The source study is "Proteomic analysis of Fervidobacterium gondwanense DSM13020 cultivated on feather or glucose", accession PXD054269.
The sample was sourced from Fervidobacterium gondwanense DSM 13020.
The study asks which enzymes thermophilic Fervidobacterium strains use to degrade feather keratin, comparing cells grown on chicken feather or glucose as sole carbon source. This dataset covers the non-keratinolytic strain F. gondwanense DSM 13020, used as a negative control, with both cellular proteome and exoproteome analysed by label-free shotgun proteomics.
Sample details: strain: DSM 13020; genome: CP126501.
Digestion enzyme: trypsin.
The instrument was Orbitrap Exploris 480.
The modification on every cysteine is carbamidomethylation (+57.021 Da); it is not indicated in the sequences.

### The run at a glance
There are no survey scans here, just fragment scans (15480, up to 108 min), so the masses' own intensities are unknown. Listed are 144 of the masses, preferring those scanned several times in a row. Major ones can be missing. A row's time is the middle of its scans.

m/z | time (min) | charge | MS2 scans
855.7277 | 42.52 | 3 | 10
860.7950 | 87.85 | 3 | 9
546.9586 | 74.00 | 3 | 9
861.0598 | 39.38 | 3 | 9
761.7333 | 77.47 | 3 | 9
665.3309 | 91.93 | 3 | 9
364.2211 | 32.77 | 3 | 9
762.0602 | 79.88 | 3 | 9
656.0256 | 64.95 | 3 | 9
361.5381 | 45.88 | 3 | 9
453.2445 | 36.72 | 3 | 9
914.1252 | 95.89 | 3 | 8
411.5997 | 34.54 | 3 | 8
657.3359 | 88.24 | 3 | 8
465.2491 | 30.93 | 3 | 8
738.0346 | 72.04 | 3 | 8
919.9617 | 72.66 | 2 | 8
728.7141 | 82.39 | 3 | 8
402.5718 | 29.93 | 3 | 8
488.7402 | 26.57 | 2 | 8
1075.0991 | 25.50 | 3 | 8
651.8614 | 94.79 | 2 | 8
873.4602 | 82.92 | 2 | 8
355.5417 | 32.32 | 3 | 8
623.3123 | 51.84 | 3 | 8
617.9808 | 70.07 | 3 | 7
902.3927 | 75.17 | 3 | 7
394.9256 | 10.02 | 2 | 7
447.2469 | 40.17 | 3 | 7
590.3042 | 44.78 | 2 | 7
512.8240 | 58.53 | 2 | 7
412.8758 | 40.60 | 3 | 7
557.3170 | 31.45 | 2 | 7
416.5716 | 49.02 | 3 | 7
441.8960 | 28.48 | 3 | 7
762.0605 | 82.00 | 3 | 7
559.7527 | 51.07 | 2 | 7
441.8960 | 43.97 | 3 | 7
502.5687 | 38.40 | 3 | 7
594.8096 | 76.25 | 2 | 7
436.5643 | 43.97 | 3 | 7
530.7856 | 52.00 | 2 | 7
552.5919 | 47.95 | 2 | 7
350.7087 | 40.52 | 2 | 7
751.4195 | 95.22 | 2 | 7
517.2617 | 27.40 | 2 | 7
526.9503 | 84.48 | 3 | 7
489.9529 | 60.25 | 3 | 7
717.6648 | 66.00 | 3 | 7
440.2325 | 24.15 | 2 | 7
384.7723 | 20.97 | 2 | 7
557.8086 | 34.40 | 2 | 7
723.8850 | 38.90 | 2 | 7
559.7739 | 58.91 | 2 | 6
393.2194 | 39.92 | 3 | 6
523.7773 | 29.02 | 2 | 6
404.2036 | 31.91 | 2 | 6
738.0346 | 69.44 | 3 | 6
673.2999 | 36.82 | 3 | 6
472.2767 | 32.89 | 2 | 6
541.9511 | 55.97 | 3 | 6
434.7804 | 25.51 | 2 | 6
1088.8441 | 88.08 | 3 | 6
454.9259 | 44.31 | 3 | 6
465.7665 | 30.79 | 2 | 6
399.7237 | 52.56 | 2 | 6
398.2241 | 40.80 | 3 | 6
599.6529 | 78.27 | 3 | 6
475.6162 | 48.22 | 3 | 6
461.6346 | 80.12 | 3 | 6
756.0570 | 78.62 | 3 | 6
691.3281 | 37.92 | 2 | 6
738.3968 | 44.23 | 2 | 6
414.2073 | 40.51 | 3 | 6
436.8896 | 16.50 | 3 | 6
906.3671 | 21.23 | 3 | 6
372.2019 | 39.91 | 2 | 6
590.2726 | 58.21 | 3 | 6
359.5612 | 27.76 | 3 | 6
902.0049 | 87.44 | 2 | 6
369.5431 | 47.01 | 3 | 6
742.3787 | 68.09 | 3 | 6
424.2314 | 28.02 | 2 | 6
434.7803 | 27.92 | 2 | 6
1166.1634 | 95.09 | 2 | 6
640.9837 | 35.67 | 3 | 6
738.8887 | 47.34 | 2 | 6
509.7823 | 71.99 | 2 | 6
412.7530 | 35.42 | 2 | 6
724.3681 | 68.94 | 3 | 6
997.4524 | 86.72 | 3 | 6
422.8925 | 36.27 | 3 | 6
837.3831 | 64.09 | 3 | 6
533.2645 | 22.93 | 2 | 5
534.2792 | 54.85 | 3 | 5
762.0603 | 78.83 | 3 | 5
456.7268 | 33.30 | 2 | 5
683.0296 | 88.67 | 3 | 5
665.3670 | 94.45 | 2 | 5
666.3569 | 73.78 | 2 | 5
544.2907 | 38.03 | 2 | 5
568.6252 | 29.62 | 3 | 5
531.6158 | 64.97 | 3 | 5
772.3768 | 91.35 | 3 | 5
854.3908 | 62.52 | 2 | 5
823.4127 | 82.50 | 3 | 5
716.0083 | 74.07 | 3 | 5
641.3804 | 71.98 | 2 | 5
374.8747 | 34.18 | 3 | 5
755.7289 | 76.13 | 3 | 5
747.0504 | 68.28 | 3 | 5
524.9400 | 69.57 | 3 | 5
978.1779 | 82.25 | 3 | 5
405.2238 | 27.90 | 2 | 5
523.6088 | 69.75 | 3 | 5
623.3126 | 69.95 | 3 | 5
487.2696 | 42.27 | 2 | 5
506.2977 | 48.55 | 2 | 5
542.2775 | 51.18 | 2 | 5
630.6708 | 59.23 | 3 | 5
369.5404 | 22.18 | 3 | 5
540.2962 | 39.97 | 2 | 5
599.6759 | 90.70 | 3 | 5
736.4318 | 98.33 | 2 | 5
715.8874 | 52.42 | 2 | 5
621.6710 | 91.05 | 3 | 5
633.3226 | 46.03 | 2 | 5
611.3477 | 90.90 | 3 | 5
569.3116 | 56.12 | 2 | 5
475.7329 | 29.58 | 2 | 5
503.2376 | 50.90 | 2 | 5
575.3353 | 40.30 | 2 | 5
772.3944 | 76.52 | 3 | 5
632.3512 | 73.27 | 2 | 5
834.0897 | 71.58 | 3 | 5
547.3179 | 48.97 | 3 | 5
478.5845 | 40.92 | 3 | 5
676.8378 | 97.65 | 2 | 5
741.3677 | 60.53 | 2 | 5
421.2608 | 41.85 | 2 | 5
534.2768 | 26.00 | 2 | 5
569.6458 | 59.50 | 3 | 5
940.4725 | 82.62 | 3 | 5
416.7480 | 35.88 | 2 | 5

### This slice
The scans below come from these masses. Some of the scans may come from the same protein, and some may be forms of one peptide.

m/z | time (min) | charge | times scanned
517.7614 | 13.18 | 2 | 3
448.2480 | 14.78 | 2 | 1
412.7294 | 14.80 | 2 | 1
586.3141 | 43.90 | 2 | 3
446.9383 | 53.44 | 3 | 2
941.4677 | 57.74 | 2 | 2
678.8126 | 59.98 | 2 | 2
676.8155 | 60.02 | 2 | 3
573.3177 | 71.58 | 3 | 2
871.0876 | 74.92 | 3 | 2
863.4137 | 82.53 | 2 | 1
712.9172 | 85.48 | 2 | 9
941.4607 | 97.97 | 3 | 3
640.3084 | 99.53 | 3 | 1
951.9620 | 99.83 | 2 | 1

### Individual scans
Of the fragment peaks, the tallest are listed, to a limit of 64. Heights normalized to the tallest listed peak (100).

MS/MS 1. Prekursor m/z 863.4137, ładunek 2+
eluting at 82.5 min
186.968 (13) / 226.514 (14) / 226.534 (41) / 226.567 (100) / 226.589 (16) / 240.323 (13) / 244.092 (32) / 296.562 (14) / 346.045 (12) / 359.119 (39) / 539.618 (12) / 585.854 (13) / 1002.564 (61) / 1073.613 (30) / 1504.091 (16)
Interpreted peaks: y10 = 1002.564, y11 = 1073.613, b2 = 244.092, b3 = 359.119
Likeliest peptide: DQDYMAPGVVLTSAMK
Estimated confidence: 90%
Source protein: Nucleoside-binding protein (SAMN02745226_00224, A0A1M7RVM2)

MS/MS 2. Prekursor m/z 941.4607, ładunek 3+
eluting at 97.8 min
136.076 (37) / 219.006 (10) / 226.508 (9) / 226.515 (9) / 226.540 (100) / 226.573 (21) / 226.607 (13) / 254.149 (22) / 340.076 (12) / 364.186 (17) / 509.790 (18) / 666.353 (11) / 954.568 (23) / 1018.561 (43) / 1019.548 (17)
Interpreted peaks: y6 = 666.353, y10 = 1018.561, y10^2 = 509.790, b3 = 364.186, y10-CH4SO = 954.568, internal PGV = 254.149, imm(Y) = 136.076
Likeliest peptide: SLYYAIGVDVDQDYMAPGVVLTSAM(ox)K
Estimated confidence: 60%
Source protein: Nucleoside-binding protein (SAMN02745226_00224, A0A1M7RVM2), if the peptide is right

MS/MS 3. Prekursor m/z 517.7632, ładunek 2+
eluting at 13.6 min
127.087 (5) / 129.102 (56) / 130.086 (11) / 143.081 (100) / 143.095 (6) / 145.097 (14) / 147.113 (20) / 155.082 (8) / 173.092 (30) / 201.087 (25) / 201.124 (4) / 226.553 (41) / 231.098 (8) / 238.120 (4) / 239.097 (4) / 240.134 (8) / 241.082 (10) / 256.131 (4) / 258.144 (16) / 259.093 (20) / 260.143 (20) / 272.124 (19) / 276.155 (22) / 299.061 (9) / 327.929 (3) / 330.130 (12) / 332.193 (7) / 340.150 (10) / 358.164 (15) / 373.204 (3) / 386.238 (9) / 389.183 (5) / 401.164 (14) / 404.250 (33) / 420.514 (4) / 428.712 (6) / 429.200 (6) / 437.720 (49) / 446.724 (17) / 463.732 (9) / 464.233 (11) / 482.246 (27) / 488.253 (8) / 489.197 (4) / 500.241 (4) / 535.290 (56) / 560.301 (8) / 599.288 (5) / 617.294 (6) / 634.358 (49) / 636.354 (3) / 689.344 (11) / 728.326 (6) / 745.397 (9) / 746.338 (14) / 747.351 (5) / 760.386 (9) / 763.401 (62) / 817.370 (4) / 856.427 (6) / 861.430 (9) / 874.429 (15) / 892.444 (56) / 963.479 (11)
Interpreted peaks: y1 = 147.113, y2 = 276.155, y3 = 404.250, y4 = 535.290, y5 = 634.358, y6 = 763.401, y7 = 892.444, y7^2 = 446.724, y8 = 963.479, y8^2 = 482.246, b2 = 143.081, b3 = 272.124, b4 = 401.164, y1-H2O = 129.102, y1-NH3 = 130.086, y2-H2O = 258.144, y3-H2O = 386.238, y6-H2O = 745.397, y7-H2O = 874.429, y7-H2O^2 = 437.720, internal AE-CO = 173.092, internal AE = 201.087, internal EE-CO = 231.098, internal EE-H2O = 241.082, internal EE = 259.093, internal MK = 260.143, internal AEE = 330.130, internal MKE = 389.183, internal AEEV = 429.200, internal EVMK = 488.253
Likeliest peptide: AAEEVMKEK
Estimated confidence: 99%
Source protein: Nucleoside-binding protein (SAMN02745226_00224, A0A1M7RVM2)

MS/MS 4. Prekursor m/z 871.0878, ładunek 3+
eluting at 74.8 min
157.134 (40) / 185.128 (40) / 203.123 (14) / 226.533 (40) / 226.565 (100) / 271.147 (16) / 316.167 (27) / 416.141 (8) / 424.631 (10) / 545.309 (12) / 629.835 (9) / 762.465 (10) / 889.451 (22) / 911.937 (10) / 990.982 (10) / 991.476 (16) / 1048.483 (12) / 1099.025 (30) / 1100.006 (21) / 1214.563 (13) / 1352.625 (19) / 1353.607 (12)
Interpreted peaks: y5 = 545.309, y8 = 889.451, y12 = 1352.625, y17^2 = 911.937, y19^2 = 990.982, y20^2 = 1048.483, y21^2 = 1099.025, b2 = 185.128, b3 = 316.167, a2 = 157.134, y19^2 13C = 991.476
Likeliest peptide: AIMVTDTGGLGDKSFNDGTWAGIER
Estimated confidence: 90%
Source protein: Nucleoside-binding protein (SAMN02745226_00224, A0A1M7RVM2)

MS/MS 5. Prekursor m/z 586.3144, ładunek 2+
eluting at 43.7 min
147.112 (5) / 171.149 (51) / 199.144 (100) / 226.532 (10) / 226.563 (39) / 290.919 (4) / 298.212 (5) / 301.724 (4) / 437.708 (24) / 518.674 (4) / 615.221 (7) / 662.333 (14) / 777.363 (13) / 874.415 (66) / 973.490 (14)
Interpreted peaks: y1 = 147.112, y6 = 662.333, y7 = 777.363, y8 = 874.415, y8^2 = 437.708, y9 = 973.490, b2 = 199.144, b3 = 298.212, a2 = 171.149, internal PDSEDA = 615.221
Likeliest peptide: VVVPDSEDALK
Estimated confidence: 99%
Source protein: Nucleoside-binding protein (SAMN02745226_00224, A0A1M7RVM2)

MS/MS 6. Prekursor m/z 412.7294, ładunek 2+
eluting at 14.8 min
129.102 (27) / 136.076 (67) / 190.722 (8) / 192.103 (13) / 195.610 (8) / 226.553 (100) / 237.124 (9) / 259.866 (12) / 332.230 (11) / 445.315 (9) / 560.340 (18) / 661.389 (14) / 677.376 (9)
Interpreted peaks: y3 = 332.230, y4 = 445.315, y5 = 560.340, y6 = 661.389, y1-H2O = 129.102, a2 = 237.124, imm(Y) = 136.076
Likeliest peptide: YTDLKGK
Estimated confidence: 99%
Source protein: Nucleoside-binding protein (SAMN02745226_00224, A0A1M7RVM2)

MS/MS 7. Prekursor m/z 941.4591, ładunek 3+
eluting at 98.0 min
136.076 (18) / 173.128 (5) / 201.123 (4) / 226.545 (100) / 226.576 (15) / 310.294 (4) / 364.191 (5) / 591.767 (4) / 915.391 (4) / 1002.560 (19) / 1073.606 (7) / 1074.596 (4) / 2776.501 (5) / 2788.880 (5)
Interpreted peaks: y10 = 1002.560, y11 = 1073.606, b2 = 201.123, b3 = 364.191, a2 = 173.128, imm(Y) = 136.076
Likeliest peptide: SLYYAIGVDVDQDYM(ox)APGVVLTSAMK
Estimated confidence: 60%
Source protein: Nucleoside-binding protein (SAMN02745226_00224, A0A1M7RVM2), if the peptide is right

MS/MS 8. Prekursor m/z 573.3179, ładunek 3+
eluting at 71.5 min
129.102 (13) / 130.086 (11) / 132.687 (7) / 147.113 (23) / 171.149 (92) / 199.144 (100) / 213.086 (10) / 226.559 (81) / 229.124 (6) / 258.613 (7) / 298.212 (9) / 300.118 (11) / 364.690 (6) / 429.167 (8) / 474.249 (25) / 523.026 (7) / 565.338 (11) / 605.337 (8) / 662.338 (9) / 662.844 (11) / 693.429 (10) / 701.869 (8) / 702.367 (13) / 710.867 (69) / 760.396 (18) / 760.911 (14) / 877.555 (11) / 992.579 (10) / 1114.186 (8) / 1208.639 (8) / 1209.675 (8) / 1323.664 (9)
Against scan 5, this peptide measures about 546.32 Da heavier. Shared peaks include that scan's b2, b3 and y1. Shifted by that mass, divided by the ion's charge: scan 5's y6 to 1208.639 (y11 here), y7 to 1323.664 (y12 here), y8^2 to 710.867 (y13^2 here).
Interpreted peaks: y1 = 147.113, y5 = 565.338, y6 = 693.429, y8 = 877.555, y9 = 992.579, y11 = 1208.639, y12 = 1323.664, y12^2 = 662.338, y13^2 = 710.867, y13^3 = 474.249, y14^2 = 760.396, b2 = 199.144, b3 = 298.212, y1-H2O = 129.102, y1-NH3 = 130.086, y13-H2O^2 = 701.869, y13-NH3^2 = 702.367, a2 = 171.149, internal PD = 213.086, internal PDS = 300.118, y12^2 13C = 662.844
Likeliest peptide: VVVPDSEDALKAFTVK
Estimated confidence: 99%
Source protein: Nucleoside-binding protein (SAMN02745226_00224, A0A1M7RVM2)

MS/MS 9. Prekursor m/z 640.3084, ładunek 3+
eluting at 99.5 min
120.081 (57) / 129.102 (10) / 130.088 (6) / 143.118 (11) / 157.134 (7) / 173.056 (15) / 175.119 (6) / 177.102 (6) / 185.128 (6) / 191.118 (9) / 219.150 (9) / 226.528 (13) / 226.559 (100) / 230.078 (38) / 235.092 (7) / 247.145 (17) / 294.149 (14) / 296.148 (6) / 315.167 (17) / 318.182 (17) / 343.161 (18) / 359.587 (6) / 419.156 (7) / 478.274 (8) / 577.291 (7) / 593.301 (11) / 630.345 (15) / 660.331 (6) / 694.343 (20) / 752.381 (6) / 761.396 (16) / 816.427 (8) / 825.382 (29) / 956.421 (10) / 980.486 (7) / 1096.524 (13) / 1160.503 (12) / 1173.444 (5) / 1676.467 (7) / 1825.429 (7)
Interpreted peaks: y2 = 294.149, y4 = 478.274, y5 = 593.301, y6 = 694.343, y7 = 825.382, y8 = 956.421, y10 = 1160.503, b2 = 173.056, b3 = 230.078, b4 = 343.161, b7 = 660.331, b9 = 816.427, y1-H2O = 129.102, y1-NH3 = 130.088, y6-CH4SO = 630.345, y10-CH4SO = 1096.524, a4 = 315.167, internal AL-CO = 157.134, internal AL = 185.128, internal VF-CO = 219.150, internal VF = 247.145, internal VFA = 318.182, imm(F) = 120.081
Likeliest peptide: DGGIVFAVGFMMTDALM(ox)K
Estimated confidence: 99%
Source protein: Nucleoside-binding protein (SAMN02745226_00224, A0A1M7RVM2)

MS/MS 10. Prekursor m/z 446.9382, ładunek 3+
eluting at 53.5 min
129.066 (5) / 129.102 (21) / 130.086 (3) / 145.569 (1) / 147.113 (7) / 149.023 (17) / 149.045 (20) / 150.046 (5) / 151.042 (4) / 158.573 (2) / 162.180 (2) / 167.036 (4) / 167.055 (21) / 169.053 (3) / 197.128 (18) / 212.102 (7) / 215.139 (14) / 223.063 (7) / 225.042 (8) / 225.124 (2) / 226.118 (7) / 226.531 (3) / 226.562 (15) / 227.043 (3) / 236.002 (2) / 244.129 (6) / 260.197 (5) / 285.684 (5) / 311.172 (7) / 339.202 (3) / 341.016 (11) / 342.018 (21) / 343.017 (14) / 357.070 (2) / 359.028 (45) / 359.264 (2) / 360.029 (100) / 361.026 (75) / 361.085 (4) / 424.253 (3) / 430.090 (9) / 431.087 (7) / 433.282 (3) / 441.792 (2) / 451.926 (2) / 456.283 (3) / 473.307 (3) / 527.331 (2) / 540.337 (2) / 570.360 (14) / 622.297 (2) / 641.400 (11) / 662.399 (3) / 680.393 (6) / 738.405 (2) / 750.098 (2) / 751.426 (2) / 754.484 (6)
Interpreted peaks: y1 = 147.113, y2 = 260.197, y3 = 359.264, y4 = 473.307, y5 = 570.360, y5^2 = 285.684, y6 = 641.400, y7 = 754.484, y8^2 = 441.792, y1-H2O = 129.102, y1-NH3 = 130.086, y4-NH3 = 456.283, y8-NH3^2 = 433.282, b2-H2O = 225.124, b6-H2O = 680.393, a2 = 215.139
Likeliest peptide: EIVDKLAPNVLK
Estimated confidence: 99%
Source protein: Nucleoside-binding protein (SAMN02745226_00224, A0A1M7RVM2)

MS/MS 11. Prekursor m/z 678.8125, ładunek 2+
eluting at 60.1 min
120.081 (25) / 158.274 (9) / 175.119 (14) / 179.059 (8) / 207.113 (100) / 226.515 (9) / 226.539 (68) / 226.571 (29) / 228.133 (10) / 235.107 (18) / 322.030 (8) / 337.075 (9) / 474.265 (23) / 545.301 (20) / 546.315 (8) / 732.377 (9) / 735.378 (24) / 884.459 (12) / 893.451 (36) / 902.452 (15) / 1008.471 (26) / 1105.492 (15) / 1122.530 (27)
Interpreted peaks: y1 = 175.119, y4 = 474.265, y5 = 545.301, y6 = 735.378, y8 = 893.451, y9 = 1008.471, y10 = 1122.530, b2 = 235.107, y10-NH3 = 1105.492, a2 = 207.113, imm(F) = 120.081
Likeliest peptide: SFNDGTW(kyn)AGIER
Estimated confidence: 90%
Source protein: Nucleoside-binding protein (SAMN02745226_00224, A0A1M7RVM2)

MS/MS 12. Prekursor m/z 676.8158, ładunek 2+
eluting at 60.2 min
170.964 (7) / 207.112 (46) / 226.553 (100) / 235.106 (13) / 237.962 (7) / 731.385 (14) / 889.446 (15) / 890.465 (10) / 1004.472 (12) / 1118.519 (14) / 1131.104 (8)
Compared with scan 11, this peptide measures about 3.99 Da lighter. Recurring here: scan 11's b2. Shifted by that mass: that scan's y6 to 731.385, y8 to 889.446, y9 to 1004.472, y10 to 1118.519.
Interpreted peaks: y6 = 731.385, y8 = 889.446, y9 = 1004.472, y10 = 1118.519, b2 = 235.106, a2 = 207.112
Likeliest peptide: SFNDGTWAGIER
Estimated confidence: 90%
Source protein: Nucleoside-binding protein (SAMN02745226_00224, A0A1M7RVM2)

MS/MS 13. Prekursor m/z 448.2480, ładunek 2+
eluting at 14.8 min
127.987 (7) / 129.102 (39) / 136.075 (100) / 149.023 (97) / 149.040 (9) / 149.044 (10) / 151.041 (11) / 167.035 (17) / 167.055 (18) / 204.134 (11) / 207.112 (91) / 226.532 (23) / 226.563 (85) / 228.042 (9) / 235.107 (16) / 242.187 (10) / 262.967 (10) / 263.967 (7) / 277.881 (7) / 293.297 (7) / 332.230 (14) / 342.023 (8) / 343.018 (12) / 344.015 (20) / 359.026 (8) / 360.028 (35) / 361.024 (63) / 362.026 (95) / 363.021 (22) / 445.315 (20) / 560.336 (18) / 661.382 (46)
Relative to scan 6, the neutral mass is about 71.04 Da heavier. Recurring here: scan 6's y3, y4, y5 and y6.
Interpreted peaks: y2 = 204.134, y3 = 332.230, y4 = 445.315, y5 = 560.336, y6 = 661.382, b2 = 235.107, y1-H2O = 129.102, a2 = 207.112, imm(Y) = 136.075
Likeliest peptide: AYTDLKGK
Estimated confidence: 99%
Source protein: Nucleoside-binding protein (SAMN02745226_00224, A0A1M7RVM2)

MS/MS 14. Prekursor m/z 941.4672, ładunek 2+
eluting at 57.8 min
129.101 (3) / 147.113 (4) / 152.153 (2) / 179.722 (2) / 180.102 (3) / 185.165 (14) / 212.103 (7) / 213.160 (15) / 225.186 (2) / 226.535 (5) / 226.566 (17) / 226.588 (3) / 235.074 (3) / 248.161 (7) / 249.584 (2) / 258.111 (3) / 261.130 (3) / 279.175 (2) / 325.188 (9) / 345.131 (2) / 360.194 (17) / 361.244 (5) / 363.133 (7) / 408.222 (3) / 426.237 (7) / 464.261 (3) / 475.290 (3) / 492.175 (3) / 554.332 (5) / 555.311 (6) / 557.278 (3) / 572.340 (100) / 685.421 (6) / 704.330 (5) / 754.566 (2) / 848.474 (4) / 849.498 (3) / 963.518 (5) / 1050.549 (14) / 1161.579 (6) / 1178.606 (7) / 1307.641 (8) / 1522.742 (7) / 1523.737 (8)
Interpreted peaks: y1 = 147.113, y2 = 248.161, y3 = 361.244, y4 = 475.290, y5 = 572.340, y6 = 685.421, y8 = 963.518, y9 = 1050.549, y10 = 1178.606, y11 = 1307.641, y13 = 1522.742, b2 = 213.160, b3 = 360.194, b6 = 704.330, y1-H2O = 129.101, y5-H2O = 554.332, y5-NH3 = 555.311, y10-NH3 = 1161.579, b5-H2O = 557.278, a2 = 185.165, internal PN = 212.103, internal M(ox)S = 235.074, internal QE = 258.111, internal IPN = 325.188, internal M(ox)SQ = 363.133, internal PNLT = 426.237, internal M(ox)SQE = 492.175, y13 13C = 1523.737
Likeliest peptide: VIM(ox)SQEQSDYIPNLTK
Estimated confidence: 99%
Source protein: Nucleoside-binding protein (SAMN02745226_00224, A0A1M7RVM2)

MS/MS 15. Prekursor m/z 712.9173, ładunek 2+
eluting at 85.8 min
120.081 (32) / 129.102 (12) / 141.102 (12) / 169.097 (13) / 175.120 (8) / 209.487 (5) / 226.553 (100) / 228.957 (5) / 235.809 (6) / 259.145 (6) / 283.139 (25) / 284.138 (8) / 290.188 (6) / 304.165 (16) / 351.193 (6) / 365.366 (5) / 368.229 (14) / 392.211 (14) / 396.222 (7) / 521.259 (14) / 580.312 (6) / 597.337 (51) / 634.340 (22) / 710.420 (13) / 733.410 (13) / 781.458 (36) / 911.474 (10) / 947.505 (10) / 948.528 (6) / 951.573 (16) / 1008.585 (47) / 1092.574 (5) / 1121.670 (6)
Interpreted peaks: y1 = 175.120, y5 = 597.337, y6 = 710.420, y7 = 781.458, y10 = 1008.585, b3 = 304.165, b12 = 1121.670, y5-NH3 = 580.312, a2 = 129.102, imm(F) = 120.081
Likeliest peptide: VGFIGGIAIPPVER
Estimated confidence: 99%
Source protein: Nucleoside-binding protein (SAMN02745226_00224, A0A1M7RVM2)

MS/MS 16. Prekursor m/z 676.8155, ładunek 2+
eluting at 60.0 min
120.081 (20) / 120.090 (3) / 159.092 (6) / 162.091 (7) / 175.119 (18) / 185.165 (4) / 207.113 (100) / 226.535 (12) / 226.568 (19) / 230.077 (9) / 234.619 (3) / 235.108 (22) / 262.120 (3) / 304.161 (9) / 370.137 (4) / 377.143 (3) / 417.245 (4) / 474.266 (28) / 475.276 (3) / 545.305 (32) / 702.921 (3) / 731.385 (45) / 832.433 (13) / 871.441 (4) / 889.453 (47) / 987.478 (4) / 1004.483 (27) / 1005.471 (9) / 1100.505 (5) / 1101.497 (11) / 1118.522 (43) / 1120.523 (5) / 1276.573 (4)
Same precursor as scan 12 and at about the same time. Shared peaks include scan 12's b2, y6, y8, y9 and y10.
Interpreted peaks: y1 = 175.119, y2 = 304.161, y3 = 417.245, y4 = 474.266, y5 = 545.305, y6 = 731.385, y7 = 832.433, y8 = 889.453, y9 = 1004.483, y10 = 1118.522, b2 = 235.108, y8-H2O = 871.441, y10-H2O = 1100.505, y10-NH3 = 1101.497, a2 = 207.113, internal ND = 230.077, internal FN = 262.120, internal FND = 377.143, imm(F) = 120.081, imm(W) = 159.092
Likeliest peptide: SFNDGTWAGIER
Estimated confidence: 99%
Source protein: Nucleoside-binding protein (SAMN02745226_00224, A0A1M7RVM2)

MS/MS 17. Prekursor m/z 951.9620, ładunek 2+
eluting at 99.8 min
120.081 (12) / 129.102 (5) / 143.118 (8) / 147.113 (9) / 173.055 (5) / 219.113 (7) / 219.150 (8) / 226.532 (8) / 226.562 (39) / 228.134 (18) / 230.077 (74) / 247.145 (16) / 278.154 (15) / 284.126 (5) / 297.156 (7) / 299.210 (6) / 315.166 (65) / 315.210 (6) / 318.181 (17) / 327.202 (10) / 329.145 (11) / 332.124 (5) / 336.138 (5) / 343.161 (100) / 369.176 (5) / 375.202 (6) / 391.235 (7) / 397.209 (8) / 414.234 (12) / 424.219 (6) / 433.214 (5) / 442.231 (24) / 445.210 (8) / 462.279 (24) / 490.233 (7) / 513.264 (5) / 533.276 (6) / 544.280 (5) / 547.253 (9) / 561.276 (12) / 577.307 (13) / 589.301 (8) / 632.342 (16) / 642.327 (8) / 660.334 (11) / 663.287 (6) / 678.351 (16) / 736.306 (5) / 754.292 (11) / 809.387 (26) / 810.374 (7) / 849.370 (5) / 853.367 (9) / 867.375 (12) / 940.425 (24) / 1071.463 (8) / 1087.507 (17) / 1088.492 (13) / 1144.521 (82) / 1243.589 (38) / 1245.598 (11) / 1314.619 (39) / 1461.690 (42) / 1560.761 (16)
Compared with scan 9, the neutral mass is about 15.99 Da lighter. Shared peaks include scan 9's b2, b3, b4 and b7. Shifted by that mass: scan 9's y2 to 278.154, y4 to 462.279, y5 to 577.307, y6 to 678.351, y7 to 809.387.
Interpreted peaks: y1 = 147.113, y2 = 278.154, y3 = 391.235, y4 = 462.279, y5 = 577.307, y6 = 678.351, y7 = 809.387, y8 = 940.425, y9 = 1087.507, y10 = 1144.521, y11 = 1243.589, y12 = 1314.619, y13 = 1461.690, y14 = 1560.761, b2 = 173.055, b3 = 230.077, b4 = 343.161, b5 = 442.231, b6 = 589.301, b7 = 660.334, y1-H2O = 129.102, b5-H2O = 424.219, b7-H2O = 642.327, a4 = 315.166, a5 = 414.234, a7 = 632.342, internal FA = 219.113, internal VF-CO = 219.150, internal GGI = 228.134, internal VF = 247.145, internal VFA = 318.181, internal GGIV = 327.202, internal GFM = 336.138, internal FAVG = 375.202, imm(F) = 120.081
Likeliest peptide: DGGIVFAVGFMMTDALMK
Estimated confidence: 99%
Source protein: Nucleoside-binding protein (SAMN02745226_00224, A0A1M7RVM2)

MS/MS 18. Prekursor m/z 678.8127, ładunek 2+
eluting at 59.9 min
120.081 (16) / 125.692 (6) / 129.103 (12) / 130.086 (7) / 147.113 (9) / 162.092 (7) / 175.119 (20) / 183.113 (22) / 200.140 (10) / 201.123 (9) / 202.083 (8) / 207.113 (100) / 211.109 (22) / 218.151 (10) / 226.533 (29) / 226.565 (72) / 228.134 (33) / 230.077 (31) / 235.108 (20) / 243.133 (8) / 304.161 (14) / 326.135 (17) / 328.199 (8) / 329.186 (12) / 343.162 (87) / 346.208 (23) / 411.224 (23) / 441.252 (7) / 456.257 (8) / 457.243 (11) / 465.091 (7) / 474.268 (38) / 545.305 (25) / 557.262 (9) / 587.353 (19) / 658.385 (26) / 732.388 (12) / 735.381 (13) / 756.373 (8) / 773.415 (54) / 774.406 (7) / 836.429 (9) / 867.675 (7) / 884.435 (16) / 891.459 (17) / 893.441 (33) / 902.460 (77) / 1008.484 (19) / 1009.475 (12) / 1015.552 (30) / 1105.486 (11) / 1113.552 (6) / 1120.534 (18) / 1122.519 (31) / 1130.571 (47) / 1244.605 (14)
The same precursor as scan 11 and at about the same time. Shared peaks include scan 11's b2, y1, y4, y5, y6, y8, y9 and y10.
Interpreted peaks: y1 = 175.119, y2 = 304.161, y4 = 474.268, y5 = 545.305, y6 = 735.381, y7 = 836.429, y8 = 893.441, y9 = 1008.484, y10 = 1122.519, b2 = 235.108, y4-H2O = 456.257, y4-NH3 = 457.243, y10-NH3 = 1105.486, a2 = 207.113, imm(F) = 120.081
Likeliest peptide: SFNDGTW(kyn)AGIER
Estimated confidence: 90%
Source protein: Nucleoside-binding protein (SAMN02745226_00224, A0A1M7RVM2)

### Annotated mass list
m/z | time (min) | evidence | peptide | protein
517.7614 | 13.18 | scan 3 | AAEEVMKEK | Nucleoside-binding protein (A0A1M7RVM2)
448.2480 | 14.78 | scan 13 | AYTDLKGK | Nucleoside-binding protein (A0A1M7RVM2)
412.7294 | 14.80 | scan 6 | YTDLKGK | Nucleoside-binding protein (A0A1M7RVM2)
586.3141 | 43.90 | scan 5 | VVVPDSEDALK | Nucleoside-binding protein (A0A1M7RVM2)
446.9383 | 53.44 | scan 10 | EIVDKLAPNVLK | Nucleoside-binding protein (A0A1M7RVM2)
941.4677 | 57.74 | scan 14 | VIM(ox)SQEQSDYIPNLTK | Nucleoside-binding protein (A0A1M7RVM2)
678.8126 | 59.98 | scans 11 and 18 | SFNDGTW(kyn)AGIER | Nucleoside-binding protein (A0A1M7RVM2)
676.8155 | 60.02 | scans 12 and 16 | SFNDGTWAGIER | Nucleoside-binding protein (A0A1M7RVM2)
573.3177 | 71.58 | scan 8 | VVVPDSEDALKAFTVK | Nucleoside-binding protein (A0A1M7RVM2)
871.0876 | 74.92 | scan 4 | AIMVTDTGGLGDKSFNDGTWAGIER | Nucleoside-binding protein (A0A1M7RVM2)
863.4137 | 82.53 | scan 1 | DQDYMAPGVVLTSAMK | Nucleoside-binding protein (A0A1M7RVM2)
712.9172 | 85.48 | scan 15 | VGFIGGIAIPPVER | Nucleoside-binding protein (A0A1M7RVM2)
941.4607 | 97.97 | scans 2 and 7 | SLYYAIGVDVDQDYM(ox)APGVVLTSAMK (uncertain) | Nucleoside-binding protein (A0A1M7RVM2), if the peptide is right
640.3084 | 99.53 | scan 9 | DGGIVFAVGFMMTDALM(ox)K | Nucleoside-binding protein (A0A1M7RVM2)
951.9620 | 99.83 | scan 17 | DGGIVFAVGFMMTDALMK | Nucleoside-binding protein (A0A1M7RVM2)

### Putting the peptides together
- Scans 1, 3, 4, 5, 6, 8, 9, 10, 11, 12, 13, 14, 15, 16, 17 and 18: 12 peptides of Nucleoside-binding protein (SAMN02745226_00224, A0A1M7RVM2). These scans cover residues 22-46, 57-99, 150-163, 174-181, 263-278, 320-331 and 345-360 of its 366 residues. Scans 2 and 7 may belong here too.